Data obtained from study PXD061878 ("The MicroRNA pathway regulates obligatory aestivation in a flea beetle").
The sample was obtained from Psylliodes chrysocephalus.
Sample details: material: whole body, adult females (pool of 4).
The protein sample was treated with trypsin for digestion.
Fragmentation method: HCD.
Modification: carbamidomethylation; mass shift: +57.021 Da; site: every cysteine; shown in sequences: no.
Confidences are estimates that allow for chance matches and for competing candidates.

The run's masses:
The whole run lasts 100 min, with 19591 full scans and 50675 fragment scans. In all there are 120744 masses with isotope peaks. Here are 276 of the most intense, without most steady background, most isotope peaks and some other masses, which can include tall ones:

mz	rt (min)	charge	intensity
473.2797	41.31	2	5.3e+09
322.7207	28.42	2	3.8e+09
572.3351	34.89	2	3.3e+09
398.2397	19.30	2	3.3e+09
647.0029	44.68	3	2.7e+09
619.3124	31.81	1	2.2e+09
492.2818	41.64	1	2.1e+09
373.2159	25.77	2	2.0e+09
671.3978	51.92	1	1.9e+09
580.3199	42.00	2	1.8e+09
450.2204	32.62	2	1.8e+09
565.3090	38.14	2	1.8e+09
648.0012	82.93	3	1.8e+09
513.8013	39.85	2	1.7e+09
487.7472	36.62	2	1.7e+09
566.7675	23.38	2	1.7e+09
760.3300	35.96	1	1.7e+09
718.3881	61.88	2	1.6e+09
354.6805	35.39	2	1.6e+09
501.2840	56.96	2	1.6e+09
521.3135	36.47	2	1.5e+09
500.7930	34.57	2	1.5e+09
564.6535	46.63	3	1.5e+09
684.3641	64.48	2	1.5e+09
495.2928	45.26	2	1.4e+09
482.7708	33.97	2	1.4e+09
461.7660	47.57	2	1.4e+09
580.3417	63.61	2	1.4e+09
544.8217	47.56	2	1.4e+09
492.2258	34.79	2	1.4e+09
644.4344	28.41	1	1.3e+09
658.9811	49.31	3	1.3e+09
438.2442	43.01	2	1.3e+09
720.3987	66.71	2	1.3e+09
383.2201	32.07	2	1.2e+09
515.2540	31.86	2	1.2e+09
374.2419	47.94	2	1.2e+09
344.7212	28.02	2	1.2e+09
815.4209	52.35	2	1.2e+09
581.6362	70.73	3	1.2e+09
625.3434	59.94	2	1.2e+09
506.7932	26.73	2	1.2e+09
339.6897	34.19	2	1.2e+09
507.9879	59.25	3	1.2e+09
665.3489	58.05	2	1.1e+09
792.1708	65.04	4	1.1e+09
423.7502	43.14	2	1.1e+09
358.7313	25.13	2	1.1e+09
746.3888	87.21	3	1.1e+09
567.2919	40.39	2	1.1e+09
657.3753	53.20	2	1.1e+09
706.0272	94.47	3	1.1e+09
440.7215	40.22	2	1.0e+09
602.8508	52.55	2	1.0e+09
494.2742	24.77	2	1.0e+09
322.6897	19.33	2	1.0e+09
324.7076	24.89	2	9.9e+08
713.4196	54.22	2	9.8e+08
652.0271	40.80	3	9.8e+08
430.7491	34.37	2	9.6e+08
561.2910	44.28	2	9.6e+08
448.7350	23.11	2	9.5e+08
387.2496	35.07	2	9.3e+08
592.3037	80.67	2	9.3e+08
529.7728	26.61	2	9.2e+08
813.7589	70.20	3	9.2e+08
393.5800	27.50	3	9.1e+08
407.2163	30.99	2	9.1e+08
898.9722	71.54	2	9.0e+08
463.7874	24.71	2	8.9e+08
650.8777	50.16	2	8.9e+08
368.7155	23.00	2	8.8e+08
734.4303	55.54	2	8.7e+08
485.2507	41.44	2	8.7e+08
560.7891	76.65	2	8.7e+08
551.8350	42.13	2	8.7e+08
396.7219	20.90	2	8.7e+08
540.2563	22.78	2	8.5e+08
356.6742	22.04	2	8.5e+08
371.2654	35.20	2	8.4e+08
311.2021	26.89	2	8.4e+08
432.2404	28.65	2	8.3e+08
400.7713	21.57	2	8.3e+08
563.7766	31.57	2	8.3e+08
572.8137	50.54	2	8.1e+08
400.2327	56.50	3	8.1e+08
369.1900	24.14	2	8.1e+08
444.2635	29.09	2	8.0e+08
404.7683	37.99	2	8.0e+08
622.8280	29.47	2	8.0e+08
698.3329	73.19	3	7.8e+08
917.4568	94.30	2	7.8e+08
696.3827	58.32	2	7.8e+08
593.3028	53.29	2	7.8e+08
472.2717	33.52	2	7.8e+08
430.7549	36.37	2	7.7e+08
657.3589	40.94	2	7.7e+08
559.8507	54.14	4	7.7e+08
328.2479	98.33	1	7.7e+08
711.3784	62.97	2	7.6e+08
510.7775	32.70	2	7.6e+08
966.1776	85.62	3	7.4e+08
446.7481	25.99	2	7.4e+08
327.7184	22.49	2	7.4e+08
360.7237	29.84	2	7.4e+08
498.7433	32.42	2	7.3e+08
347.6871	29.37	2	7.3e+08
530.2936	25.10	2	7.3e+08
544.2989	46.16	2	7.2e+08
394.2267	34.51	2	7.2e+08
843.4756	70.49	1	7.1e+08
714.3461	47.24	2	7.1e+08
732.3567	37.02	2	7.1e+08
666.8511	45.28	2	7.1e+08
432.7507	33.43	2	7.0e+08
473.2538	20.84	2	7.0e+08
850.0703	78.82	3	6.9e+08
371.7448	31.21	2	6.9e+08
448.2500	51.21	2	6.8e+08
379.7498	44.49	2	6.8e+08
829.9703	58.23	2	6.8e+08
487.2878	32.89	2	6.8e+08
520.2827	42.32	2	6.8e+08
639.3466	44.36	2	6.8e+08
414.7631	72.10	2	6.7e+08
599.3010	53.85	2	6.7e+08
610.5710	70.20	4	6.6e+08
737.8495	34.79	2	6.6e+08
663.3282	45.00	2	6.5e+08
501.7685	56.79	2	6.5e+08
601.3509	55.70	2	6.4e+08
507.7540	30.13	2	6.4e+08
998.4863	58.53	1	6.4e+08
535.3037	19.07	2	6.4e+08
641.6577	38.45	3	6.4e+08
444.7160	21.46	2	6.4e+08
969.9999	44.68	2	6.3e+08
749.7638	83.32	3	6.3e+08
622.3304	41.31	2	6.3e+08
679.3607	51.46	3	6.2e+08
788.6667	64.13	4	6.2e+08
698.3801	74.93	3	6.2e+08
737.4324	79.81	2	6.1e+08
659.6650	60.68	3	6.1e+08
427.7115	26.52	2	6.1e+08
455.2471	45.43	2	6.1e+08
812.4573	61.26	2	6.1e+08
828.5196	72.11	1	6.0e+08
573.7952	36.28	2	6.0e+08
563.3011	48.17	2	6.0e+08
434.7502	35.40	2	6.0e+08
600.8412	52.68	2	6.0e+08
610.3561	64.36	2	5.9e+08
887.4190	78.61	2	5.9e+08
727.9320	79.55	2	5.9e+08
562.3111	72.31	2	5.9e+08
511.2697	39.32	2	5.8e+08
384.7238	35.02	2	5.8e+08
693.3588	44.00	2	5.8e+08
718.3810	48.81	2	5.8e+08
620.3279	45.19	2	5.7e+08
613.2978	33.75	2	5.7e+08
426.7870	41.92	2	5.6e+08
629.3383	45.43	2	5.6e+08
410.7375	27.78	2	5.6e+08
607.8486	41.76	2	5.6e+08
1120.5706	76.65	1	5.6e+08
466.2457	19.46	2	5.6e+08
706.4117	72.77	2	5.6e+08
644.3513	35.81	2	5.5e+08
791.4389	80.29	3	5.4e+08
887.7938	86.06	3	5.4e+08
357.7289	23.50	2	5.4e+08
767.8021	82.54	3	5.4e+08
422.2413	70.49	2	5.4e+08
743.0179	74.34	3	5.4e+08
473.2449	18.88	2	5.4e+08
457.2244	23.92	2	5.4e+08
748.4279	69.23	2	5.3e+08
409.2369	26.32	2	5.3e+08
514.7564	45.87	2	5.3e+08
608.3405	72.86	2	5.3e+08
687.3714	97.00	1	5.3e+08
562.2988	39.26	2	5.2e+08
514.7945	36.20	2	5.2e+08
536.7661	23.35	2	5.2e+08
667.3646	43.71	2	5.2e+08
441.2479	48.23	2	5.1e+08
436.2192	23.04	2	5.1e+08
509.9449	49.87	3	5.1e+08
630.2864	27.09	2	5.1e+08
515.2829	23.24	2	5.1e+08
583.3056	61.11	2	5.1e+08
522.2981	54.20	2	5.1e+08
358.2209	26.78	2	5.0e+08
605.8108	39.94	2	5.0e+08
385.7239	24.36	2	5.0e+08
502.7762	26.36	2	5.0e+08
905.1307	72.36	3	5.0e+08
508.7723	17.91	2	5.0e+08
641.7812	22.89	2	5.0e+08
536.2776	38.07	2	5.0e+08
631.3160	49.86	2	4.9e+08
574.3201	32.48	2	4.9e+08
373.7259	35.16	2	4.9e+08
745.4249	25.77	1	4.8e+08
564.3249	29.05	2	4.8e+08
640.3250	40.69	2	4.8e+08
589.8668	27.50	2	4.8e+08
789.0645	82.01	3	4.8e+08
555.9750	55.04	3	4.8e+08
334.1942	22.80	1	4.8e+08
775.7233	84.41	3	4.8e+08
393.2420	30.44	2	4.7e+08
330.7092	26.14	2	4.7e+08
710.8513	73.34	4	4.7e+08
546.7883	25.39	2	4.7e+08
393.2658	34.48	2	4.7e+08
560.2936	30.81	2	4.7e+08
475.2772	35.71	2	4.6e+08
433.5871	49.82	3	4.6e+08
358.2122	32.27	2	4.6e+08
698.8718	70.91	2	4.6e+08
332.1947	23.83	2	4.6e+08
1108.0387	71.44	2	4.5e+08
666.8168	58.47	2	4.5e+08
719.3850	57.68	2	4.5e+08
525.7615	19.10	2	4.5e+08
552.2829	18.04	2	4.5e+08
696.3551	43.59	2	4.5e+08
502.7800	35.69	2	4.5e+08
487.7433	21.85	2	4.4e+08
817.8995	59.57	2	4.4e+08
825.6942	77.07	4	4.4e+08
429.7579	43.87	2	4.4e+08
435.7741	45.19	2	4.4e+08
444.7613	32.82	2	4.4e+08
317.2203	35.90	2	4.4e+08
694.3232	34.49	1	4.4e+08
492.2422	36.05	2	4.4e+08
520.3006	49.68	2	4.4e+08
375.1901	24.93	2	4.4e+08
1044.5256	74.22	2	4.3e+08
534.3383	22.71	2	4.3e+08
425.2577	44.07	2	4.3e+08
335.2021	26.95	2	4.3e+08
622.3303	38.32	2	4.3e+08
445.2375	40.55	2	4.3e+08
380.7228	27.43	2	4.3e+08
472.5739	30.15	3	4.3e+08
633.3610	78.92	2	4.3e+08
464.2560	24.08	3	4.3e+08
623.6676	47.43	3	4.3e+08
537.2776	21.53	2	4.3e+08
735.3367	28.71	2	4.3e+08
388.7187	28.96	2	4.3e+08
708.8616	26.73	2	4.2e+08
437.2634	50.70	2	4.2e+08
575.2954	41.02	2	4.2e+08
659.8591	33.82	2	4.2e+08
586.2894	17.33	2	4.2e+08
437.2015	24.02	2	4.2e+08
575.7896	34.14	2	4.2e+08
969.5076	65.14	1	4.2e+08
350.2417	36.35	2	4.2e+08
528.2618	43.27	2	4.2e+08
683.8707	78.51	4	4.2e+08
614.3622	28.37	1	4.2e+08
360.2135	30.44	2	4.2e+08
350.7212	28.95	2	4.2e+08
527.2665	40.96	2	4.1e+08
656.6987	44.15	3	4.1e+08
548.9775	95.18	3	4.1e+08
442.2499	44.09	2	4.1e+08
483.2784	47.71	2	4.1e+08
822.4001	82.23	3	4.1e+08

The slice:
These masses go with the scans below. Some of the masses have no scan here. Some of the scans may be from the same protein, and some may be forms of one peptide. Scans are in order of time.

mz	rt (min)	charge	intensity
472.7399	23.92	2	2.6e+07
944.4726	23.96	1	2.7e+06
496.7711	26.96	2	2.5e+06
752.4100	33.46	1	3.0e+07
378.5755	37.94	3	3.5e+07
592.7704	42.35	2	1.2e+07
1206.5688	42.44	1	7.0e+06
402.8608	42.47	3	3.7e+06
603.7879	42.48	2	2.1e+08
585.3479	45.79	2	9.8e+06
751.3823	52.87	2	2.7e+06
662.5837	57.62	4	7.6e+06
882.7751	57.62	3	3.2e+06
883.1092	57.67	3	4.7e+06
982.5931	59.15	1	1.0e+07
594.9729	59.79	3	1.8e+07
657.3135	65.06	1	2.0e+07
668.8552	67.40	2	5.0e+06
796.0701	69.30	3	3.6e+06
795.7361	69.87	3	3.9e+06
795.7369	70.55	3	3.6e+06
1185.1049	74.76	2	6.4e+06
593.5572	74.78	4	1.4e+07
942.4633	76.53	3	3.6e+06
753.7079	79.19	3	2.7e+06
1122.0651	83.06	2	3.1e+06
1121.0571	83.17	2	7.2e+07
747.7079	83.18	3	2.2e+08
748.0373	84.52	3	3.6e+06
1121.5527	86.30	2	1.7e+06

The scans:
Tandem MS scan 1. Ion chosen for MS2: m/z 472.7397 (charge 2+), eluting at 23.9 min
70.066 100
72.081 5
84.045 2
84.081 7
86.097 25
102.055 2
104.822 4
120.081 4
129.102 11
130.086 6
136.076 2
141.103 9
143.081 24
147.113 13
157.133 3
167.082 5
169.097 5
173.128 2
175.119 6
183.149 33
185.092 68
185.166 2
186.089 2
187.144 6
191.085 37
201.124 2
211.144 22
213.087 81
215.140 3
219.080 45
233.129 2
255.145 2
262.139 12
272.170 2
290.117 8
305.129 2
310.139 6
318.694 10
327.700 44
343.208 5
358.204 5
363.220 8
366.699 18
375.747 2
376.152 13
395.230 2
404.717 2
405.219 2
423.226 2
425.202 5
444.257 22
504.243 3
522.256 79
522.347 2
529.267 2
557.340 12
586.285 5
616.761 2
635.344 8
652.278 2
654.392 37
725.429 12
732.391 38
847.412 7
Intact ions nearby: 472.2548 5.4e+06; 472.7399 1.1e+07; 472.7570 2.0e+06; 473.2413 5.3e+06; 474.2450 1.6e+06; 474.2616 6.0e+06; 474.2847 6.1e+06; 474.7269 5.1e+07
Matches:
#1 PDPLPYDK 99%
Source protein: Aconitate hydratase, mitochondrial (PSYICH_LOCUS15597, A0A9P0GMS2)
Peak identities: 70.066 is imm. P, 84.081 is imm. K-NH3, 86.097 is imm. L/I, 129.102 is y1-H2O+, 130.086 is y1-NH3+, 136.076 is imm. Y, 147.113 is y1+, 183.149 is int(PL-CO), 185.092 is a2+, 211.144 is int(PL), 213.087 is b2+, 262.139 is y2+, 310.139 is b3+, 366.699 is y6++, 376.152 is int(PYD), 395.230 is a4+, 423.226 is b4+, 425.202 is y3+, 504.243 is y4-H2O+, 522.256 is y4+, 586.285 is int(PLPYD), 635.344 is y5+, 732.391 is y6+, 847.412 is y7+

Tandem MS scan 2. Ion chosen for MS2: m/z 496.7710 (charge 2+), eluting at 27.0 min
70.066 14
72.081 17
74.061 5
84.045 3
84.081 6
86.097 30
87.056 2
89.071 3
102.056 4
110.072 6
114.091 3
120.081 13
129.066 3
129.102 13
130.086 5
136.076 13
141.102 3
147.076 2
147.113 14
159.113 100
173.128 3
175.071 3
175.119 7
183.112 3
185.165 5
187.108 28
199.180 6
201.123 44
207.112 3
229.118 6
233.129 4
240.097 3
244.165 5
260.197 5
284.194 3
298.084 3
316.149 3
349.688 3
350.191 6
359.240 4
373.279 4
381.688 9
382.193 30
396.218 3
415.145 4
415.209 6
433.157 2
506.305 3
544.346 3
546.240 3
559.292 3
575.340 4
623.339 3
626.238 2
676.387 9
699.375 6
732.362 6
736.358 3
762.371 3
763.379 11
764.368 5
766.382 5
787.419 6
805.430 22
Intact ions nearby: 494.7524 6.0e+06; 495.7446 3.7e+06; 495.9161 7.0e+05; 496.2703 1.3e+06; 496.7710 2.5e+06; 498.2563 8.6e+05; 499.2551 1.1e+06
Matches:
#1 SVETSDLLK via the M+1 peak 99%
Source protein: Diphosphomevalonate decarboxylase (PSYICH_LOCUS6226, A0A9P0GBX9)
Peak identities: 72.081 is imm. V, 74.061 is imm. T, 84.045 is imm. E-H2O, 84.081 is imm. K-NH3, 86.097 is imm. L/I, 102.056 is imm. E, 129.102 is y1-H2O+, 130.086 is y1-NH3+, 147.113 is y1+, 159.113 is a2+, 187.108 is b2+, 201.123 is int(VE-CO), 229.118 is int(VE), 260.197 is y2+, 316.149 is b3+, 373.279 is y3+, 433.157 is int(ETSD), 575.340 is y5+, 676.387 is y6+, 787.419 is y7-H2O+, 805.430 is y7+

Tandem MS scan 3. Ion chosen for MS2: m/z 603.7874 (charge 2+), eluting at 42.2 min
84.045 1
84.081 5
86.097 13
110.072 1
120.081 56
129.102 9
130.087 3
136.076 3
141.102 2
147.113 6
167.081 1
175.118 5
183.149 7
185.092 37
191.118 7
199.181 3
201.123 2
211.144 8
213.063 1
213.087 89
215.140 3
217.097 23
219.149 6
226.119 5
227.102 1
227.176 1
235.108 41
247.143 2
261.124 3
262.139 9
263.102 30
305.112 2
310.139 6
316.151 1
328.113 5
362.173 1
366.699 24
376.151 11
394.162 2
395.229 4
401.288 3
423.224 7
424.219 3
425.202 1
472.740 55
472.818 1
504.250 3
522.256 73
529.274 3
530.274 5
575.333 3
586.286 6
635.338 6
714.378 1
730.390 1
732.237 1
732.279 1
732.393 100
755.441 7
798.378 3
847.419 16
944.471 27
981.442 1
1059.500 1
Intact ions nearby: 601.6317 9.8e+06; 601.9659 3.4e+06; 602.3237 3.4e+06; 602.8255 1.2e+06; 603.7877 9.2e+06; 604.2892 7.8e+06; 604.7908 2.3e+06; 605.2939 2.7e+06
Relative to scan 1, this peptide measures about 262.10 Da heavier. Shared peaks include scan 1's y1+, y2+, y3+, y4+, y5+, y6+, y6++ and y7+.
Matches:
#1 FDPDPLPYDK 99%
Source protein: Aconitate hydratase, mitochondrial (PSYICH_LOCUS15597, A0A9P0GMS2)
Peak identities: 84.081 is imm. K-NH3, 86.097 is imm. L/I, 120.081 is imm. F, 129.102 is y1-H2O+, 130.087 is y1-NH3+, 136.076 is imm. Y, 147.113 is y1+, 183.149 is int(PL-CO), 185.092 is int(DP-CO), 211.144 is int(PL), 213.087 is int(DP), 235.108 is a2+, 261.124 is int(PY), 262.139 is y2+, 263.102 is b2+, 310.139 is int(PDP), 328.113 is int(DPD), 366.699 is y6++, 376.151 is int(PYD), 423.224 is int(PDPL), 425.202 is y3+, 472.740 is y8++, 504.250 is y4-H2O+, 522.256 is y4+, 586.286 is int(PLPYD), 635.338 is y5+, 714.378 is y6-H2O+, 732.393 is y6+, 847.419 is y7+, 944.471 is y8+, 1059.500 is y9+

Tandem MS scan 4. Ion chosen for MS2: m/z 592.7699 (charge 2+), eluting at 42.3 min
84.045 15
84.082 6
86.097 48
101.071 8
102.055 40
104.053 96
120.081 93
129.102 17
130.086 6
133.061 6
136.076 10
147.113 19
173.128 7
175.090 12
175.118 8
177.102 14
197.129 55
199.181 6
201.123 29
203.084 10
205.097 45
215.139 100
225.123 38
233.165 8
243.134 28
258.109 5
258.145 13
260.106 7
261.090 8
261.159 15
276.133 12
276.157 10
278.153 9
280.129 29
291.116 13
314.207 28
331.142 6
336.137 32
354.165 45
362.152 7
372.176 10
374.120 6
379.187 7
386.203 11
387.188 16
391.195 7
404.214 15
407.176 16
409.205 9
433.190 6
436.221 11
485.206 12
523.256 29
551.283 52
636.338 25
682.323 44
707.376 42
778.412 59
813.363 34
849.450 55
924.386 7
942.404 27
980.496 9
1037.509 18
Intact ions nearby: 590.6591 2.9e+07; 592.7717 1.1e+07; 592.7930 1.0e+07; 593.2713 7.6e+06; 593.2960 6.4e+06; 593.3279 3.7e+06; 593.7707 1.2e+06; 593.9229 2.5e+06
Matches:
#1 ELEMMFQEK 99%
Source protein: Diphosphomevalonate decarboxylase (PSYICH_LOCUS6226, A0A9P0GBX9)
Peak identities: 84.045 is imm. E-H2O, 84.082 is imm. K-NH3, 86.097 is imm. L/I, 101.071 is imm. Q, 102.055 is a1+, 104.053 is imm. M, 120.081 is imm. F, 129.102 is y1-H2O+, 130.086 is y1-NH3+, 147.113 is y1+, 215.139 is a2+, 225.123 is b2-H2O+, 243.134 is b2+, 258.109 is int(QE), 258.145 is y2-H2O+, 261.090 is int(EM), 276.133 is int(FQ), 276.157 is y2+, 354.165 is b3-H2O+, 372.176 is b3+, 386.203 is y3-H2O+, 387.188 is y3-NH3+, 404.214 is y3+, 485.206 is b4-H2O+, 551.283 is y4+, 682.323 is y5+, 813.363 is y6+, 924.386 is y7-H2O+, 942.404 is y7+
Likely co-fragmented peptide: FGMAAALSGTMK/2 at m/z 592.79, with 205.097 is b2+, 278.153 is y2+, 336.137 is b3+, 407.176 is b4+, 436.221 is y4+, 523.256 is y5+, 636.338 is y6+, 707.376 is y7+, 778.412 is y8+, 849.450 is y9+, 1037.509 is y11+

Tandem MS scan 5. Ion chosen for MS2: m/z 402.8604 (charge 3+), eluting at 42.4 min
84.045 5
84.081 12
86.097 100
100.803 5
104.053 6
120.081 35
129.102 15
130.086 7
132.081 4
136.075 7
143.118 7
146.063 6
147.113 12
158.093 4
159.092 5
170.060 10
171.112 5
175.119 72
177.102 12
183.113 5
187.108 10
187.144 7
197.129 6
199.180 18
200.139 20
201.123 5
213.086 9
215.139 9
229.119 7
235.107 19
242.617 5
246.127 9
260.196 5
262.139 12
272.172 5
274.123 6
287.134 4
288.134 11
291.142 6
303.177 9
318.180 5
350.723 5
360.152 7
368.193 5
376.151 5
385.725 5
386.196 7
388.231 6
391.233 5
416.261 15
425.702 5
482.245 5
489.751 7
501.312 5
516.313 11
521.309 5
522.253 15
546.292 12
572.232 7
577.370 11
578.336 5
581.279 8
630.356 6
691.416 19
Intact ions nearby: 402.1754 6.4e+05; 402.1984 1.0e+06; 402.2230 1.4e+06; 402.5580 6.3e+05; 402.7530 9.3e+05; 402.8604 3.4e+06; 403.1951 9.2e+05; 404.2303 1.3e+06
The same neutral mass as scan 3, in a different charge state and at about the same time. Shared peaks include that scan's y1+, y2+ and y4+.
Matches:
#1 FDPDPLPYDK 99%
Source protein: Aconitate hydratase, mitochondrial (PSYICH_LOCUS15597, A0A9P0GMS2)
Peak identities: 84.081 is imm. K-NH3, 86.097 is imm. L/I, 120.081 is imm. F, 129.102 is y1-H2O+, 130.086 is y1-NH3+, 136.075 is imm. Y, 147.113 is y1+, 235.107 is a2+, 262.139 is y2+, 360.152 is b3+, 376.151 is int(PYD), 522.253 is y4+, 572.232 is b5+

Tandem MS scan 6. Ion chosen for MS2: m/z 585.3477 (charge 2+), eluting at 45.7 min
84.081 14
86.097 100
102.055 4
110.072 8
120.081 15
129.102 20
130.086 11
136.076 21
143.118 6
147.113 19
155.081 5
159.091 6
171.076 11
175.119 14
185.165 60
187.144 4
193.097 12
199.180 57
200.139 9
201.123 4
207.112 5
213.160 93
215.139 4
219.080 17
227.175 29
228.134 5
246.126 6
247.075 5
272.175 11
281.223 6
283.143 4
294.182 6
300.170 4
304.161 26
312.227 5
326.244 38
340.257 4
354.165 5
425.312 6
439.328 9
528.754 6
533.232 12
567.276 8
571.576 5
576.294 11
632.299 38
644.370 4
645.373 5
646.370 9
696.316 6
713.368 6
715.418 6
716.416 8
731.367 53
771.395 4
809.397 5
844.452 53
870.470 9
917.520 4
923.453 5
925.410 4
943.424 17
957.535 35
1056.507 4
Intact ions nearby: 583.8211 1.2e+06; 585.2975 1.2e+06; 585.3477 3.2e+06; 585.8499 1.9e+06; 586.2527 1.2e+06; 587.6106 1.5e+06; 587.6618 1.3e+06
Matches:
#1 VLILVVNDER 99%
Source protein: Diphosphomevalonate decarboxylase (PSYICH_LOCUS6226, A0A9P0GBX9)
Peak identities: 86.097 is imm. L/I, 102.055 is imm. E, 175.119 is y1+, 185.165 is a2+, 199.180 is int(LI-CO), 213.160 is b2+, 227.175 is int(LI), 304.161 is y2+, 312.227 is int(LVV), 326.244 is b3+, 340.257 is int(LIL), 425.312 is int(ILVV), 439.328 is b4+, 533.232 is y4+, 632.299 is y5+, 731.367 is y6+, 844.452 is y7+, 957.535 is y8+

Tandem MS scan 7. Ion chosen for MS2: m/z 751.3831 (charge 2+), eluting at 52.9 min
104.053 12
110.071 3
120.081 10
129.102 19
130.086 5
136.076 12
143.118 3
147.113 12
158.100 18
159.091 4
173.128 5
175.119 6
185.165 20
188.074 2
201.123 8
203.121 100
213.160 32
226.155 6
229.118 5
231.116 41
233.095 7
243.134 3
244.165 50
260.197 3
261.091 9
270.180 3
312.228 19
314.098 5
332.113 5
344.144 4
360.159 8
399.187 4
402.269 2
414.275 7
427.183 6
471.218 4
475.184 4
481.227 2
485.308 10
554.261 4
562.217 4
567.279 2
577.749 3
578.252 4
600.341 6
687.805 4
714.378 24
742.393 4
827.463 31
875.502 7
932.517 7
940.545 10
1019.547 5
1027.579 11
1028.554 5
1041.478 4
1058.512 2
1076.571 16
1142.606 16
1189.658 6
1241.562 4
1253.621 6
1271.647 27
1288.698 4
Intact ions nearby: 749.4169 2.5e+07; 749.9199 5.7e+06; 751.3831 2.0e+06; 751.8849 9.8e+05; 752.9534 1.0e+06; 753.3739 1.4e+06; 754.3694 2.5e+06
Matches:
#1 MVEDSLLNDAGLPK 99%
Source protein: Diphosphomevalonate decarboxylase (PSYICH_LOCUS6226, A0A9P0GBX9)
Peak identities: 104.053 is imm. M, 129.102 is y1-H2O+, 130.086 is y1-NH3+, 147.113 is y1+, 173.128 is int(SL-CO), 201.123 is int(SL), 203.121 is a2+, 226.155 is y2-H2O+, 229.118 is int(VE), 231.116 is b2+, 244.165 is y2+, 344.144 is int(VED), 360.159 is b3+, 414.275 is y4+, 475.184 is b4+, 485.308 is y5+, 562.217 is b5+, 600.341 is y6+, 714.378 is y7+, 827.463 is y8+, 940.545 is y9+, 1027.579 is y10+, 1142.606 is y11+, 1241.562 is b12-NH3+, 1271.647 is y12+

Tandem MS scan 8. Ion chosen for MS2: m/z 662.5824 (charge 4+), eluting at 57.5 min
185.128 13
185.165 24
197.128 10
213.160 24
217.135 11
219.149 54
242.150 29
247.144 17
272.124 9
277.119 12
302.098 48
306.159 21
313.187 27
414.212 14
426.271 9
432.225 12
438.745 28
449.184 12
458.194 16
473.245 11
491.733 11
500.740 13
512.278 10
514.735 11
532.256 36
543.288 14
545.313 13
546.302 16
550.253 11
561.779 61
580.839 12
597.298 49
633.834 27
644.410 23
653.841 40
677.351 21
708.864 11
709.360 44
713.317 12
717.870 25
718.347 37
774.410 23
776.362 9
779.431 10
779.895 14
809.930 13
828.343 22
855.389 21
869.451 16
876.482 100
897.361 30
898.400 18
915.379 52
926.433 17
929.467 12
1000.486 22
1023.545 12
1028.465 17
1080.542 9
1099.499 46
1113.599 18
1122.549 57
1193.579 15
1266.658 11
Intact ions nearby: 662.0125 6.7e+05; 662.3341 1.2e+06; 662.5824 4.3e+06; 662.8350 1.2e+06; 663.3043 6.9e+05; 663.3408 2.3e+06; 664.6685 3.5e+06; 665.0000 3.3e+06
Matches:
#1 GDRPTGEDSIAIQLAPVAHWPEMR via the M+1 peak 99%
Source protein: Diphosphomevalonate decarboxylase (PSYICH_LOCUS6226, A0A9P0GBX9)
Peak identities: 185.128 is int(IA), 197.128 is int(PV), 242.150 is int(IQ), 302.098 is int(GED), 306.159 is y2+, 313.187 is int(AIQ), 426.271 is int(IAIQ), 449.184 is b9-H2O++, 458.194 is b9++, 514.735 is b10++, 532.256 is y4+, 550.253 is b11++, 561.779 is y9++, 597.298 is y10++, 653.841 is y11++, 708.864 is y12-H2O++, 709.360 is y12-NH3++, 713.317 is b7+, 717.870 is y12++, 774.410 is y13++, 809.930 is y14++, 828.343 is b8+, 855.389 is y6+, 897.361 is b9-H2O+, 915.379 is b9+, 926.433 is y7+, 1028.465 is b10+, 1099.499 is b11+, 1122.549 is y9+, 1193.579 is y10+

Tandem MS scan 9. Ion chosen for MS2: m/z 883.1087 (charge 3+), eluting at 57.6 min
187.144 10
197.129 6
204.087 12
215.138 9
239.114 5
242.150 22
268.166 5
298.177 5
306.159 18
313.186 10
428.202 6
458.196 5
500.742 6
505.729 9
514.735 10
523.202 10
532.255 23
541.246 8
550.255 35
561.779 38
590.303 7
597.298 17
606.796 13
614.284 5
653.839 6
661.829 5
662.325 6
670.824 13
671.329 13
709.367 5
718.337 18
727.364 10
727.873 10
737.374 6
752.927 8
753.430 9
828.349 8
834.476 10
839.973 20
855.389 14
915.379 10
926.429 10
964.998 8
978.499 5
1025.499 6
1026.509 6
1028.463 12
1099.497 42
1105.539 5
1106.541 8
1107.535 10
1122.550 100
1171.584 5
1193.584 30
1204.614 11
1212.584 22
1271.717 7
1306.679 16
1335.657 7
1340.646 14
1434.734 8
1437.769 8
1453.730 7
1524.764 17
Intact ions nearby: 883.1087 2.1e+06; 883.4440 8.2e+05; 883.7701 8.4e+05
Matches:
#1 GDRPTGEDSIAIQLAPVAHWPEMR via the M+1 peak 99%
Source protein: Diphosphomevalonate decarboxylase (PSYICH_LOCUS6226, A0A9P0GBX9)
Peak identities: 197.129 is int(PV), 242.150 is int(IQ), 268.166 is int(APV), 306.159 is y2+, 313.186 is int(AIQ), 428.202 is y6++, 458.196 is b9++, 505.729 is b10-H2O++, 514.735 is b10++, 532.255 is y4+, 541.246 is b11-H2O++, 550.255 is b11++, 561.779 is y9++, 597.298 is y10++, 606.796 is b12++, 653.839 is y11++, 670.824 is b13++, 671.329 is b13++ iso1, 718.337 is y5+, 727.364 is b14++, 828.349 is b8+, 855.389 is y6+, 915.379 is b9+, 926.429 is y7+, 964.998 is b19++, 1025.499 is y8+, 1026.509 is y8+ iso1, 1028.463 is b10+, 1099.497 is b11+, 1122.550 is y9+, 1193.584 is y10+, 1212.584 is b12+, 1306.679 is y11+, 1340.646 is b13+, 1434.734 is y12+, 1453.730 is b14+, 1524.764 is b15+

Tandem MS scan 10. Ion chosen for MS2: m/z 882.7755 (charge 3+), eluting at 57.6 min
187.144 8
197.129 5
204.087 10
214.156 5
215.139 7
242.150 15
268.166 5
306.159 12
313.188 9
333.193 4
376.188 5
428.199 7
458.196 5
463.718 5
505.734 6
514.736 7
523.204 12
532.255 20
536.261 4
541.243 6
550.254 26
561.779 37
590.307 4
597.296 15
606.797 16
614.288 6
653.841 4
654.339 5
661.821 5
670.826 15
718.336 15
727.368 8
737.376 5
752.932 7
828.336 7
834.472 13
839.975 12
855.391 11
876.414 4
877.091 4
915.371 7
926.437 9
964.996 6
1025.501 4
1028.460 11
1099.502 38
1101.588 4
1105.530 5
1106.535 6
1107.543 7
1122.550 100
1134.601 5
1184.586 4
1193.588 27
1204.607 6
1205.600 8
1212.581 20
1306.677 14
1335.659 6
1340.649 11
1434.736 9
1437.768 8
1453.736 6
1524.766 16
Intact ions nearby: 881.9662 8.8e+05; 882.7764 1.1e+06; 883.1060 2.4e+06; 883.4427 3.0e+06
Matches:
#1 GDRPTGEDSIAIQLAPVAHWPEMR 99%
Source protein: Diphosphomevalonate decarboxylase (PSYICH_LOCUS6226, A0A9P0GBX9)
Peak identities: 197.129 is int(PV), 214.156 is int(IQ-CO), 242.150 is int(IQ), 268.166 is int(APV), 306.159 is y2+, 313.188 is int(AIQ), 428.199 is y6++, 458.196 is b9++, 463.718 is y7++, 505.734 is b10-H2O++, 514.736 is b10++, 532.255 is y4+, 541.243 is b11-H2O++, 550.254 is b11++, 561.779 is y9++, 597.296 is y10++, 606.797 is b12++, 653.841 is y11++, 654.339 is y11++ iso1, 661.821 is b13-H2O++, 670.826 is b13++, 718.336 is y5+, 727.368 is b14++, 855.391 is y6+, 877.091 is precursor-NH3+++, 915.371 is b9+, 926.437 is y7+, 964.996 is b19++, 1025.501 is y8+, 1028.460 is b10+, 1099.502 is b11+, 1105.530 is y9-NH3+, 1106.535 is y9-NH3+ iso1, 1107.543 is y9-NH3+ iso2, 1122.550 is y9+, 1184.586 is a12+, 1193.588 is y10+, 1212.581 is b12+, 1306.677 is y11+, 1340.649 is b13+, 1434.736 is y12+, 1453.736 is b14+, 1524.766 is b15+

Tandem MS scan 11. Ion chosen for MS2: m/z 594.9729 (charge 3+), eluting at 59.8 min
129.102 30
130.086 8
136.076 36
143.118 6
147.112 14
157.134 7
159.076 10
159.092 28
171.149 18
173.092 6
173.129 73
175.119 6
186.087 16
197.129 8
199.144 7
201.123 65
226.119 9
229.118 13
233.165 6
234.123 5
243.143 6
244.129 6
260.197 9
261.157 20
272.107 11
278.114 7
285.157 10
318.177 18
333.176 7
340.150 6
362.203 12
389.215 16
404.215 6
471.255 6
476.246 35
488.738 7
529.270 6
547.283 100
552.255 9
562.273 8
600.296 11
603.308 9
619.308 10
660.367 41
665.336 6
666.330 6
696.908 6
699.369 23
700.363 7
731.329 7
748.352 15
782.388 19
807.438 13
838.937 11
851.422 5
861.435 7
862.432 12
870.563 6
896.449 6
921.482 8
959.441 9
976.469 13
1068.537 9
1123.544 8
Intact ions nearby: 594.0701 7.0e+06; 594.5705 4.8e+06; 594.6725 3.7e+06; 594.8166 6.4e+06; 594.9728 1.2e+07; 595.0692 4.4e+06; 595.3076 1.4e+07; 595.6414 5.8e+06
Matches:
#1 DINKEVYNFLASAGNK 99%
Source protein: Aconitate hydratase, mitochondrial (PSYICH_LOCUS15597, A0A9P0GMS2)
Peak identities: 129.102 is y1-H2O+, 130.086 is y1-NH3+, 136.076 is imm. Y, 147.112 is y1+, 159.076 is int(AS), 201.123 is a2+, 229.118 is b2+, 243.143 is y2-H2O+, 244.129 is y2-NH3+, 261.157 is y2+, 278.114 is int(YN), 318.177 is y3+, 389.215 is y4+, 404.215 is y8++, 471.255 is b4+, 476.246 is y5+, 488.738 is b8++, 529.270 is y6-H2O+, 547.283 is y6+, 562.273 is b9++, 600.296 is b5+, 660.367 is y7+, 699.369 is b6+, 807.438 is y8+, 862.432 is b7+, 921.482 is y9+, 959.441 is b8-NH3+, 976.469 is b8+, 1123.544 is b9+

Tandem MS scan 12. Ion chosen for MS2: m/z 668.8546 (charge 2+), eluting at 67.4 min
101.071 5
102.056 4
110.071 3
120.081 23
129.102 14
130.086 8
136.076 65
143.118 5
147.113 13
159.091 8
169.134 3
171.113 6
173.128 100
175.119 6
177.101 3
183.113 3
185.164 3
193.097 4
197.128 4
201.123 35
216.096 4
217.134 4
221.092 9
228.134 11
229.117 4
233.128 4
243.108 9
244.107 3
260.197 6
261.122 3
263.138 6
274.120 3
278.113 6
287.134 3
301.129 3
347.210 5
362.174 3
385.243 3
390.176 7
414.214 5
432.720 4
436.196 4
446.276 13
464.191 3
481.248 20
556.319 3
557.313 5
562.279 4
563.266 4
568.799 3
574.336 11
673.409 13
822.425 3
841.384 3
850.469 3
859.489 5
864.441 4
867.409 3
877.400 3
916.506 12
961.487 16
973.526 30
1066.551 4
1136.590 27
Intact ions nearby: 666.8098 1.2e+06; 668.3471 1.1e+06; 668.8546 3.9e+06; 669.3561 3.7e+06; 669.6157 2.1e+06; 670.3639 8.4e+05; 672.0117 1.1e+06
Matches:
#1 SIYGGWVQWIK 99%
Source protein: Diphosphomevalonate decarboxylase (PSYICH_LOCUS6226, A0A9P0GBX9)
Peak identities: 101.071 is imm. Q, 129.102 is y1-H2O+, 130.086 is y1-NH3+, 136.076 is imm. Y, 147.113 is y1+, 159.091 is imm. W, 173.128 is a2+, 183.113 is b2-H2O+, 193.097 is int(YG-CO), 201.123 is b2+, 221.092 is int(YG), 228.134 is int(VQ), 244.107 is int(GW), 260.197 is y2+, 278.113 is int(YGG), 301.129 is int(GGW), 414.214 is int(WVQ), 446.276 is y3+, 464.191 is int(YGGW), 557.313 is y4-NH3+, 568.799 is y9++, 574.336 is y4+, 673.409 is y5+, 859.489 is y6+, 916.506 is y7+, 973.526 is y8+, 1136.590 is y9+

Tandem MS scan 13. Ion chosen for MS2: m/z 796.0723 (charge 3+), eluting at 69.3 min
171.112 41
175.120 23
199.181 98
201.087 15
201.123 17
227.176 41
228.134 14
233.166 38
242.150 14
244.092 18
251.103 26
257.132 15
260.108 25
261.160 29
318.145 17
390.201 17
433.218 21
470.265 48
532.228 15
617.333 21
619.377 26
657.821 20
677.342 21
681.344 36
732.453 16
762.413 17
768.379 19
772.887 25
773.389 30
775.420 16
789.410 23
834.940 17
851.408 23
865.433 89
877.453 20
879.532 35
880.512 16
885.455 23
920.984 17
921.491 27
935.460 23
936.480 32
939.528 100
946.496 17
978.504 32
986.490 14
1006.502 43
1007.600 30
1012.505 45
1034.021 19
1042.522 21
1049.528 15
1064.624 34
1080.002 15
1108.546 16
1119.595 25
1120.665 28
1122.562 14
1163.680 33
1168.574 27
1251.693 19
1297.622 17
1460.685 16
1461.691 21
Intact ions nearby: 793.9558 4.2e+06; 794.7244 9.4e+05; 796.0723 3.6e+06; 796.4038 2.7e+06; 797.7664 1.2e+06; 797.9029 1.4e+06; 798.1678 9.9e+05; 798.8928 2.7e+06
Matches:
#1 VAMQDATAQM[Oxidation]AMLQFISSGLKK via the M+1 peak 90%
#2 VAMQDATAQMAM[Oxidation]LQFISSGLKK via the M+1 peak 5%
Too few site-determining ions to place the modification firmly.
Source protein: Aconitate hydratase, mitochondrial (PSYICH_LOCUS15597, A0A9P0GMS2)
Peak identities (best match): 171.112 is b2+, 619.377 is y6+, 732.453 is y7+, 834.940 is y15++, 879.532 is y8+, 885.455 is y16++, 920.984 is y17++, 921.491 is y17++ iso1, 946.496 is y18-CH4SO++, 978.504 is y18++, 1007.600 is y9+, 1034.021 is y19-NH3++, 1042.522 is y19++, 1120.665 is y10+, 1251.693 is y11+

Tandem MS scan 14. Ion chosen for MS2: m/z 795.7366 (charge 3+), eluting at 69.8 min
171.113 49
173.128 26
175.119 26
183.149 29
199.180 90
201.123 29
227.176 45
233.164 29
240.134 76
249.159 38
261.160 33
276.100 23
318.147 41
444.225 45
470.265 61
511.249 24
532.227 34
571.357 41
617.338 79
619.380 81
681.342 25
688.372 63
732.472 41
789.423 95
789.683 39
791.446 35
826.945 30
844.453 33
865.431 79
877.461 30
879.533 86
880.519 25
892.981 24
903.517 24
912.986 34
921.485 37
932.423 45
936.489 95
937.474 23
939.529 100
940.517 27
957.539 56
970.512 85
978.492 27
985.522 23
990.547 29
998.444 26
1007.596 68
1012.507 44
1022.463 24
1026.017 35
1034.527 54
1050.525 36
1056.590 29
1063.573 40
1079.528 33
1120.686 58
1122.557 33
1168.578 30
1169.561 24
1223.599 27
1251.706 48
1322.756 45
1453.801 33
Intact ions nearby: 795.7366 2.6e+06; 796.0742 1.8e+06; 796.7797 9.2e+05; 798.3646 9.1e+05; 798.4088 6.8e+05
Matches:
#1 VAM[Oxidation]QDATAQMAMLQFISSGLKK 99%
Source protein: Aconitate hydratase, mitochondrial (PSYICH_LOCUS15597, A0A9P0GMS2)
Peak identities: 171.113 is b2+, 318.147 is b3+, 444.225 is int(AMLQ), 619.380 is y6+, 732.472 is y7+, 826.945 is y15++, 877.461 is y16++, 879.533 is y8+, 912.986 is y17++, 932.423 is b9+, 970.512 is y18++, 990.547 is y9-NH3+, 1007.596 is y9+, 1026.017 is y19-NH3++, 1034.527 is y19++, 1120.686 is y10+, 1251.706 is y11+, 1322.756 is y12+, 1453.801 is y13+

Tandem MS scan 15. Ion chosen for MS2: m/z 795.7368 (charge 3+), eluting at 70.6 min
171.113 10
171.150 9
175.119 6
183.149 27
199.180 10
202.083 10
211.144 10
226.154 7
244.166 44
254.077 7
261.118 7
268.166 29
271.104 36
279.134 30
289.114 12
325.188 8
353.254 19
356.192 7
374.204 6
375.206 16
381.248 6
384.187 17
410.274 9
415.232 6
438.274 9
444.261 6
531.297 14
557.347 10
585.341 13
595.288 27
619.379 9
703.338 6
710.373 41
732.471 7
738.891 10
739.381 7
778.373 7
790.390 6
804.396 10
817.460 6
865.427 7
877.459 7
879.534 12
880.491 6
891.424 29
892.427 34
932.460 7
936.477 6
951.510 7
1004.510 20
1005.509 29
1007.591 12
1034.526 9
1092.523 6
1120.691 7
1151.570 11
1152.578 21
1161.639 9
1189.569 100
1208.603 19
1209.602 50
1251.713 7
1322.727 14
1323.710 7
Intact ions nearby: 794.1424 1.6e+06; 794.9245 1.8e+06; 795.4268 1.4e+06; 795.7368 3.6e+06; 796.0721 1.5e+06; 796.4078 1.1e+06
The same precursor as scan 14. Recurring here: that scan's y7+, y8+, y9+, y10+, y11+, y12+, y16++ and y19++.
Matches:
#1 VAM[Oxidation]QDATAQMAMLQFISSGLKK 70%
#2 VAMQDATAQM[Oxidation]AMLQFISSGLKK 15%
Too few site-determining ions to place the modification firmly.
Source protein: Aconitate hydratase, mitochondrial (PSYICH_LOCUS15597, A0A9P0GMS2)
Peak identities (best match): 171.113 is b2+, 619.379 is y6+, 732.471 is y7+, 877.459 is y16++, 879.534 is y8+, 1007.591 is y9+, 1034.526 is y19++, 1120.691 is y10+, 1251.713 is y11+, 1322.727 is y12+
Likely co-fragmented peptide: LGPLGFLSTGDGVMPK/2 at m/z 794.92, with 244.166 is y2+, 268.166 is b3+, 375.206 is y3+, 381.248 is b4+, 438.274 is b5+, 531.297 is y5+, 585.341 is b6+, 804.396 is y8+, 891.424 is y9+, 1004.510 is y10+, 1208.603 is y12+

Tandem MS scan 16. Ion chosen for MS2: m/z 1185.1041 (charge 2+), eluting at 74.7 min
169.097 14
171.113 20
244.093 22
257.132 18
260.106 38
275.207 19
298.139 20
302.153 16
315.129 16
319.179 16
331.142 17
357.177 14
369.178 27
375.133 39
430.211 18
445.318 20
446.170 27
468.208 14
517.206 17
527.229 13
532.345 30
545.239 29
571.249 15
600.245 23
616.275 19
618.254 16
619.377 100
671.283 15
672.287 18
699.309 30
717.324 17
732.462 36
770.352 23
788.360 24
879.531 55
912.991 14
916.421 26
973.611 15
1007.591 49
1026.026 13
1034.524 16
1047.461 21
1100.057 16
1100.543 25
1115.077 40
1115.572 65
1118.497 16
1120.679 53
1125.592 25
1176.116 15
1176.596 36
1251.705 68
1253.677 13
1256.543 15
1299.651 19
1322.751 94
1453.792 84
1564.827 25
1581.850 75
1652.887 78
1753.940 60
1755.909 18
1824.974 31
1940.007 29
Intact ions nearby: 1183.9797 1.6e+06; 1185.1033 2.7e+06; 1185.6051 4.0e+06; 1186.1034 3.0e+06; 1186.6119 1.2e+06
Against scan 14, this peptide measures about 15.99 Da lighter. The peaks in common include that scan's y8+, y9+, y10+, y11+, y12+, y13+, y17++ and y19++. Moved by the same mass: that scan's b3+ to 302.153, b9+ to 916.421.
Matches:
#1 VAMQDATAQMAMLQFISSGLKK 99%
Source protein: Aconitate hydratase, mitochondrial (PSYICH_LOCUS15597, A0A9P0GMS2)
Peak identities: 171.113 is b2+, 244.093 is int(QD), 260.106 is int(MQ), 275.207 is y2+, 302.153 is b3+, 315.129 is int(QDA), 331.142 is int(AMQ), 375.133 is int(MQD), 430.211 is b4+, 445.318 is y4+, 446.170 is int(AMQD), 527.229 is b5-H2O+, 532.345 is y5+, 545.239 is b5+, 616.275 is b6+, 619.377 is y6+, 699.309 is b7-H2O+, 717.324 is b7+, 732.462 is y7+, 770.352 is b8-H2O+, 788.360 is b8+, 879.531 is y8+, 912.991 is y17++, 916.421 is b9+, 1007.591 is y9+, 1026.026 is y19-NH3++, 1034.524 is y19++, 1047.461 is b10+, 1100.057 is y20++, 1118.497 is b11+, 1120.679 is y10+, 1176.596 is precursor-NH3++, 1251.705 is y11+, 1322.751 is y12+, 1453.792 is y13+, 1564.827 is y14-NH3+, 1581.850 is y14+, 1652.887 is y15+, 1753.940 is y16+, 1824.974 is y17+, 1940.007 is y18+

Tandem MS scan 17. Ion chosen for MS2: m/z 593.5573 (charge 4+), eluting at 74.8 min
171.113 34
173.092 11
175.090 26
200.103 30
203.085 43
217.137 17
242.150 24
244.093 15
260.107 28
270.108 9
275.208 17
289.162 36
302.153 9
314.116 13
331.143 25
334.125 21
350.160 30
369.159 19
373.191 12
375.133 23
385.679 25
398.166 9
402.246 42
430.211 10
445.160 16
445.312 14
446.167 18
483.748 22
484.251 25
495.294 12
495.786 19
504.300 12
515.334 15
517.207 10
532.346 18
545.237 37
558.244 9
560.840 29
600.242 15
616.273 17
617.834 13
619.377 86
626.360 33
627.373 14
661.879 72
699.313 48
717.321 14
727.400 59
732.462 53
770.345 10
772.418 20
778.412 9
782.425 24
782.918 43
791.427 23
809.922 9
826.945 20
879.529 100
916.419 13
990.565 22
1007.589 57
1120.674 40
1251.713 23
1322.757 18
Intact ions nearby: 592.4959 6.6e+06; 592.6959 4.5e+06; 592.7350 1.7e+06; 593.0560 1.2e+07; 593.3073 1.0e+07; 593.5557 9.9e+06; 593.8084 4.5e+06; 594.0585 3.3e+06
Matches:
#1 VAMQDATAQMAMLQFISSGLKK via the M+2 peak 99%
Source protein: Aconitate hydratase, mitochondrial (PSYICH_LOCUS15597, A0A9P0GMS2)
Peak identities: 171.113 is b2+, 173.092 is int(AT), 175.090 is int(AM-CO), 200.103 is int(AQ), 203.085 is int(AM), 242.150 is int(LQ), 244.093 is int(QD), 260.107 is int(MQ), 275.208 is y2+, 302.153 is b3+, 331.143 is int(AMQ), 334.125 is int(MAM), 373.191 is int(MLQ), 375.133 is int(MQD), 430.211 is b4+, 445.312 is y4+, 446.167 is int(AMQD), 495.294 is y9-H2O++, 495.786 is y9-NH3++, 504.300 is y9++, 532.346 is y5+, 545.237 is b5+, 560.840 is y10++, 616.273 is b6+, 619.377 is y6+, 626.360 is y11++, 661.879 is y12++, 699.313 is b7-H2O+, 717.321 is b7+, 727.400 is y13++, 732.462 is y7+, 770.345 is b8-H2O+, 782.425 is y14-H2O++, 782.918 is y14-NH3++, 791.427 is y14++, 826.945 is y15++, 879.529 is y8+, 916.419 is b9+, 990.565 is y9-NH3+, 1007.589 is y9+, 1120.674 is y10+, 1251.713 is y11+, 1322.757 is y12+

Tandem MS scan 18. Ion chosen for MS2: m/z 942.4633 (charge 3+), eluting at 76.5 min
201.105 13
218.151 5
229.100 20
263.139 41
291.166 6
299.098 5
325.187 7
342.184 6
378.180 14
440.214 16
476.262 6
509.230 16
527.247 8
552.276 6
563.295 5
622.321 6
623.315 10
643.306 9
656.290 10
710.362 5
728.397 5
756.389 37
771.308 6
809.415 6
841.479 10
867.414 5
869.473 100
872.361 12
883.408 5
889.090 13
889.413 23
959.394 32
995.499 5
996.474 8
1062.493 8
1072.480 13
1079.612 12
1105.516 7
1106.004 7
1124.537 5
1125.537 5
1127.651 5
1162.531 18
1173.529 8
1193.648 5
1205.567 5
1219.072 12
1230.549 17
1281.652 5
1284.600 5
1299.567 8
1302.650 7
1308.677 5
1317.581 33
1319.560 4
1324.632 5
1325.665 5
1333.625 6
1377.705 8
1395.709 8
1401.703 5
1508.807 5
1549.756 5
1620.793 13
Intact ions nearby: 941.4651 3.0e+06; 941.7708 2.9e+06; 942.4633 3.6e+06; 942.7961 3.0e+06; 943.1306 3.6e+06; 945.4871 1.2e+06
Matches:
#1 RDEELILPINDSISGTLSTDFMCAK 99%
Source protein: Diphosphomevalonate decarboxylase (PSYICH_LOCUS6226, A0A9P0GBX9)
Peak identities: 218.151 is y2+, 325.187 is int(PIN), 378.180 is y3+, 440.214 is int(PIND), 527.247 is int(PINDS), 643.306 is b5+, 656.290 is y5+, 728.397 is a6+, 756.389 is b6+, 771.308 is y6+, 841.479 is a7+, 869.473 is b7+, 872.361 is y7+, 959.394 is y8+, 1072.480 is y9+, 1079.612 is b9+, 1173.529 is y10+, 1193.648 is b10+, 1230.549 is y11+, 1299.567 is y12-H2O+, 1308.677 is b11+, 1317.581 is y12+, 1377.705 is b12-H2O+, 1395.709 is b12+, 1508.807 is b13+

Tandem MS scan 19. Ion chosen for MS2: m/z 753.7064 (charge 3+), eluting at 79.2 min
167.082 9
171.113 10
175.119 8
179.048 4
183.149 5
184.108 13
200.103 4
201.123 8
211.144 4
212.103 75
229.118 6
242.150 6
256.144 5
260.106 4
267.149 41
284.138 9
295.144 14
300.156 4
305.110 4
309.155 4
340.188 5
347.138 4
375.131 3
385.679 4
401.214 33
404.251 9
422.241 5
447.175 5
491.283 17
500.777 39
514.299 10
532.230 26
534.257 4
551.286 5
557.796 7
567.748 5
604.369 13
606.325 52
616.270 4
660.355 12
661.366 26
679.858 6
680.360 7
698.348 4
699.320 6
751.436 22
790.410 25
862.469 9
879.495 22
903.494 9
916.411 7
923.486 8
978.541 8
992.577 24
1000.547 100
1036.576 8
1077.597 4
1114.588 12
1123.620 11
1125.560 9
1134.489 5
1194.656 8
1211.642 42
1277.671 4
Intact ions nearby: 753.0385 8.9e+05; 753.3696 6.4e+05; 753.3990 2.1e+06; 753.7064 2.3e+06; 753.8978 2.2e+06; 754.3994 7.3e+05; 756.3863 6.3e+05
Matches:
#1 VAMQDATAQM[Oxidation]AMLQFISSGLK via the M+2 peak 99%
Source protein: Aconitate hydratase, mitochondrial (PSYICH_LOCUS15597, A0A9P0GMS2)
Peak identities: 171.113 is b2+, 347.138 is int(AQM[Oxidation]), 375.131 is int(MQD), 404.251 is y4+, 491.283 is y5+, 604.369 is y6+, 699.320 is b7-H2O+, 751.436 is y7+, 862.469 is y8-NH3+, 879.495 is y8+, 992.577 is y9+, 1123.620 is y10+, 1134.489 is b11+, 1194.656 is y11+

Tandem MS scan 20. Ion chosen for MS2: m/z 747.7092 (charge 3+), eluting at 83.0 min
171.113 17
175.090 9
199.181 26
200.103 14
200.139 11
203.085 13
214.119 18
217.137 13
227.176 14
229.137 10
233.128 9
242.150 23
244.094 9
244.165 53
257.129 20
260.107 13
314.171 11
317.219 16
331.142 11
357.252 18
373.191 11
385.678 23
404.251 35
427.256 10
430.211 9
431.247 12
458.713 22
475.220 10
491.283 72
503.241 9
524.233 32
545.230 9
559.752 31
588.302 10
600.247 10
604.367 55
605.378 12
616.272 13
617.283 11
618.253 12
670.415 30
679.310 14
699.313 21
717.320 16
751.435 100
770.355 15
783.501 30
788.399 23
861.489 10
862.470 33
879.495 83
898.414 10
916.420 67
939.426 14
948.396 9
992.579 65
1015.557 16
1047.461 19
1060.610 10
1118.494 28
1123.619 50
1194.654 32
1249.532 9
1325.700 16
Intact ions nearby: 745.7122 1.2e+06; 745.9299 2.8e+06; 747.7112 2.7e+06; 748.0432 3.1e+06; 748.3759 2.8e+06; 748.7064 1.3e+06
Against scan 16, this peptide measures about 128.09 Da lighter. The peaks in common include scan 16's b2+, b4+, b6+, b7+, b9+, b10+ and b11+. Shifted by that mass: scan 16's y5+ to 404.251 (y4+ here), y6+ to 491.283 (y5+ here), y7+ to 604.367 (y6+ here), y8+ to 751.435 (y7+ here), y9+ to 879.495 (y8+ here).
Matches:
#1 VAMQDATAQMAMLQFISSGLK 99%
Source protein: Aconitate hydratase, mitochondrial (PSYICH_LOCUS15597, A0A9P0GMS2)
Peak identities: 171.113 is b2+, 175.090 is int(AM-CO), 200.103 is int(AQ), 203.085 is int(AM), 242.150 is int(LQ), 244.094 is int(QD), 260.107 is int(MQ), 317.219 is y3+, 331.142 is int(AMQ), 373.191 is int(MLQ), 404.251 is y4+, 430.211 is b4+, 431.247 is y8-H2O++, 491.283 is y5+, 604.367 is y6+, 616.272 is b6+, 699.313 is b7-H2O+, 717.320 is b7+, 751.435 is y7+, 770.355 is b8-H2O+, 861.489 is y8-H2O+, 862.470 is y8-NH3+, 879.495 is y8+, 898.414 is b9-H2O+, 916.420 is b9+, 992.579 is y9+, 1047.461 is b10+, 1118.494 is b11+, 1123.619 is y10+, 1194.654 is y11+, 1249.532 is b12+, 1325.700 is y12+

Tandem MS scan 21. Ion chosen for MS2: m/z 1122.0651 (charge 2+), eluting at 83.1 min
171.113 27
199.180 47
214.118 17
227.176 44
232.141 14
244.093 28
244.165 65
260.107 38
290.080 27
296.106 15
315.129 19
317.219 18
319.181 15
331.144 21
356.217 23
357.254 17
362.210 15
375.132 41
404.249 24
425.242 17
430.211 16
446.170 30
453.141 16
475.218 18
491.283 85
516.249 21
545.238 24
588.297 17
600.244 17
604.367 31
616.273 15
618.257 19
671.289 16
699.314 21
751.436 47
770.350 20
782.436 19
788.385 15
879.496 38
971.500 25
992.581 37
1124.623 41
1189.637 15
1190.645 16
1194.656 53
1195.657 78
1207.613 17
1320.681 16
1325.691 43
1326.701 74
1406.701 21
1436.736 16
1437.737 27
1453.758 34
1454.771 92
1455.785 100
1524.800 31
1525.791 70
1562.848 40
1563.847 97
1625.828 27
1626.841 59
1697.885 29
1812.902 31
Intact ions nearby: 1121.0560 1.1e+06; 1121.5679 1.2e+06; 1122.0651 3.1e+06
Matches:
#1 VAMQDATAQMAMLQFISSGLK via the M+2 peak 99%
Source protein: Aconitate hydratase, mitochondrial (PSYICH_LOCUS15597, A0A9P0GMS2)
Peak identities: 171.113 is b2+, 315.129 is int(QDA), 317.219 is y3+, 331.144 is int(AMQ), 375.132 is int(MQD), 404.249 is y4+, 430.211 is b4+, 446.170 is int(AMQD), 491.283 is y5+, 545.238 is b5+, 604.367 is y6+, 616.273 is b6+, 699.314 is b7-H2O+, 751.436 is y7+, 770.350 is b8-H2O+, 879.496 is y8+, 992.581 is y9+, 1194.656 is y11+, 1195.657 is y11+ iso1, 1325.691 is y12+, 1326.701 is y12+ iso1, 1436.736 is y13-NH3+, 1437.737 is y13-NH3+ iso1, 1453.758 is y13+, 1454.771 is y13+ iso1, 1455.785 is y13+ iso2, 1524.800 is y14+, 1525.791 is y14+ iso1, 1625.828 is y15+, 1626.841 is y15+ iso1

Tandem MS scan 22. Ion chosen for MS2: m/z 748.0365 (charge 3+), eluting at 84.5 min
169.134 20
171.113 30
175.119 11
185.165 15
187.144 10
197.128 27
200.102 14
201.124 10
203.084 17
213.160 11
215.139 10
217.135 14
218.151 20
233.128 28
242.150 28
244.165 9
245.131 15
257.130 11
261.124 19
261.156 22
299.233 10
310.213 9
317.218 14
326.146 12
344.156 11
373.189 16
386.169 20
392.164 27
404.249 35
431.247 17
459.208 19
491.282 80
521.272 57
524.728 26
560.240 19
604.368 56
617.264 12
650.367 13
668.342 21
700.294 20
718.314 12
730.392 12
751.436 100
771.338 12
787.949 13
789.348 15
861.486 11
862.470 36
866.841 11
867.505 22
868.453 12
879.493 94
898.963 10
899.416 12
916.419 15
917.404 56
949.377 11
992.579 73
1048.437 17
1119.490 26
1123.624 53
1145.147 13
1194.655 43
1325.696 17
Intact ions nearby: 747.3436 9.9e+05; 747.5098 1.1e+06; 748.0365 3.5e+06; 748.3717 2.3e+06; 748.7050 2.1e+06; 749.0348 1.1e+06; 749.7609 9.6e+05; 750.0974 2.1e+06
Compared with scan 20, the neutral mass is about 0.98 Da heavier. Shared peaks include scan 20's y5+, y6+, y7+, y8+, y9+, y10+, y11+ and y12+. Shifted by that mass: scan 20's b6+ to 617.264, b7+ to 718.314, b9+ to 917.404, b10+ to 1048.437, b11+ to 1119.490.
Matches:
#1 VAMQ[Deamidated]DATAQMAMLQFISSGLK 95%
Source protein: Aconitate hydratase, mitochondrial (PSYICH_LOCUS15597, A0A9P0GMS2)
Peak identities: 171.113 is b2+, 200.102 is int(AQ), 201.124 is int(IS), 203.084 is int(AM), 217.135 is int(ML-CO), 242.150 is int(LQ), 245.131 is int(ML), 317.218 is y3+, 373.189 is int(MLQ), 404.249 is y4+, 431.247 is y8-H2O++, 491.282 is y5+, 604.368 is y6+, 617.264 is b6+, 700.294 is b7-H2O+, 718.314 is b7+, 751.436 is y7+, 771.338 is b8-H2O+, 789.348 is b8+, 861.486 is y8-H2O+, 862.470 is y8-NH3+, 879.493 is y8+, 917.404 is b9+, 992.579 is y9+, 1048.437 is b10+, 1119.490 is b11+, 1123.624 is y10+, 1194.655 is y11+, 1325.696 is y12+

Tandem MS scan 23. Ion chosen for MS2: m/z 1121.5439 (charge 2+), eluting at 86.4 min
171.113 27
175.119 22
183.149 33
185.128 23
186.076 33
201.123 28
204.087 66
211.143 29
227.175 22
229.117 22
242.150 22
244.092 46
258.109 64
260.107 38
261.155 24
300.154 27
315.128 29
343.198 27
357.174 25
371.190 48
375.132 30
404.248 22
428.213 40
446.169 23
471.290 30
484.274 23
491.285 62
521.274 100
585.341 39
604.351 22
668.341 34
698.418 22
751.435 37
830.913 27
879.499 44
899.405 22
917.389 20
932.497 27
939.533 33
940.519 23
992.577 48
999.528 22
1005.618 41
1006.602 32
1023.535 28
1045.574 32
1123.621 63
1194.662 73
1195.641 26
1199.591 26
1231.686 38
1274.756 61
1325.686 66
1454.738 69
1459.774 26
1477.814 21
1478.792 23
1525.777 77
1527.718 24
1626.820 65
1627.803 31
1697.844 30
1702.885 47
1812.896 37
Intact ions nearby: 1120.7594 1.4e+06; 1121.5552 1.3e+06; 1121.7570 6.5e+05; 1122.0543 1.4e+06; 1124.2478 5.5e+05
The same neutral mass as scan 22, in a different charge state, but 2 min later. A modification may sit on another residue here, which would move the fragments between the two sites. Shared peaks include that scan's y4+, y5+, y7+, y8+, y9+, y10+, y11+ and y12+.
Matches:
#1 VAMQDATAQ[Deamidated]MAMLQFISSGLK 99%
Source protein: Aconitate hydratase, mitochondrial (PSYICH_LOCUS15597, A0A9P0GMS2)
Peak identities: 171.113 is b2+, 315.128 is int(QDA), 375.132 is int(MQD), 404.248 is y4+, 446.169 is int(AMQD), 491.285 is y5+, 751.435 is y7+, 879.499 is y8+, 899.405 is b9-H2O+, 917.389 is b9+, 992.577 is y9+, 1123.621 is y10+, 1194.662 is y11+, 1325.686 is y12+, 1454.738 is y13+, 1525.777 is y14+, 1626.820 is y15+, 1697.844 is y16+, 1812.896 is y17+

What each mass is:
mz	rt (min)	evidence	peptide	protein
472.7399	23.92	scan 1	PDPLPYDK	Aconitate hydratase, mitochondrial (A0A9P0GMS2)
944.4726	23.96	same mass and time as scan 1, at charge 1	PDPLPYDK	Aconitate hydratase, mitochondrial (A0A9P0GMS2)
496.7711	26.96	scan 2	SVETSDLLK via the M+1 peak	Diphosphomevalonate decarboxylase (A0A9P0GBX9)
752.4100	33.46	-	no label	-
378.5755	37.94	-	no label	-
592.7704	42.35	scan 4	ELEMMFQEK	Diphosphomevalonate decarboxylase (A0A9P0GBX9)
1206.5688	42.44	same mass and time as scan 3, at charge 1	FDPDPLPYDK	Aconitate hydratase, mitochondrial (A0A9P0GMS2)
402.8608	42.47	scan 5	FDPDPLPYDK	Aconitate hydratase, mitochondrial (A0A9P0GMS2)
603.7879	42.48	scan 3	FDPDPLPYDK	Aconitate hydratase, mitochondrial (A0A9P0GMS2)
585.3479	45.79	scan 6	VLILVVNDER	Diphosphomevalonate decarboxylase (A0A9P0GBX9)
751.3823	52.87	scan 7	MVEDSLLNDAGLPK	Diphosphomevalonate decarboxylase (A0A9P0GBX9)
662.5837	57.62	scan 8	GDRPTGEDSIAIQLAPVAHWPEMR via the M+1 peak	Diphosphomevalonate decarboxylase (A0A9P0GBX9)
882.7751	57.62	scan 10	GDRPTGEDSIAIQLAPVAHWPEMR	Diphosphomevalonate decarboxylase (A0A9P0GBX9)
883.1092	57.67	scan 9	GDRPTGEDSIAIQLAPVAHWPEMR via the M+1 peak	Diphosphomevalonate decarboxylase (A0A9P0GBX9)
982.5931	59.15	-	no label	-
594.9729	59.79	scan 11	DINKEVYNFLASAGNK	Aconitate hydratase, mitochondrial (A0A9P0GMS2)
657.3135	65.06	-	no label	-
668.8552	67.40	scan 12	SIYGGWVQWIK	Diphosphomevalonate decarboxylase (A0A9P0GBX9)
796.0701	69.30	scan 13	VAMQDATAQM[Oxidation]AMLQFISSGLKK via the M+1 peak (site uncertain)	Aconitate hydratase, mitochondrial (A0A9P0GMS2)
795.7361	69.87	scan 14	VAM[Oxidation]QDATAQMAMLQFISSGLKK	Aconitate hydratase, mitochondrial (A0A9P0GMS2)
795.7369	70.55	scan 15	VAM[Oxidation]QDATAQMAMLQFISSGLKK (site uncertain)	Aconitate hydratase, mitochondrial (A0A9P0GMS2)
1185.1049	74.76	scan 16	VAMQDATAQMAMLQFISSGLKK	Aconitate hydratase, mitochondrial (A0A9P0GMS2)
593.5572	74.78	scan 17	VAMQDATAQMAMLQFISSGLKK via the M+2 peak	Aconitate hydratase, mitochondrial (A0A9P0GMS2)
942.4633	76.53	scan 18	RDEELILPINDSISGTLSTDFMCAK	Diphosphomevalonate decarboxylase (A0A9P0GBX9)
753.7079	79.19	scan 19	VAMQDATAQM[Oxidation]AMLQFISSGLK via the M+2 peak	Aconitate hydratase, mitochondrial (A0A9P0GMS2)
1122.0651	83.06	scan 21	VAMQDATAQMAMLQFISSGLK via the M+2 peak	Aconitate hydratase, mitochondrial (A0A9P0GMS2)
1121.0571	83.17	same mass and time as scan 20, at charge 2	VAMQDATAQMAMLQFISSGLK	Aconitate hydratase, mitochondrial (A0A9P0GMS2)
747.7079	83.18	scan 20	VAMQDATAQMAMLQFISSGLK	Aconitate hydratase, mitochondrial (A0A9P0GMS2)
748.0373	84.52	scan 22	VAMQ[Deamidated]DATAQMAMLQFISSGLK	Aconitate hydratase, mitochondrial (A0A9P0GMS2)
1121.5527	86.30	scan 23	VAMQDATAQ[Deamidated]MAMLQFISSGLK	Aconitate hydratase, mitochondrial (A0A9P0GMS2)

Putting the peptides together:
- Scans 1, 3, 5, 11, 13, 14, 15, 16, 17, 19, 20, 21, 22 and 23: 5 peptides of Aconitate hydratase, mitochondrial (PSYICH_LOCUS15597, A0A9P0GMS2). These scans cover residues 44-53, 102-123 and 151-166 of its 786 residues.
- Scans 2, 4, 6, 7, 8, 9, 10, 12 and 18: 7 peptides of Diphosphomevalonate decarboxylase (PSYICH_LOCUS6226, A0A9P0GBX9). These scans cover residues 21-45, 147-191, 203-211, 337-345 and 366-379 of its 381 residues.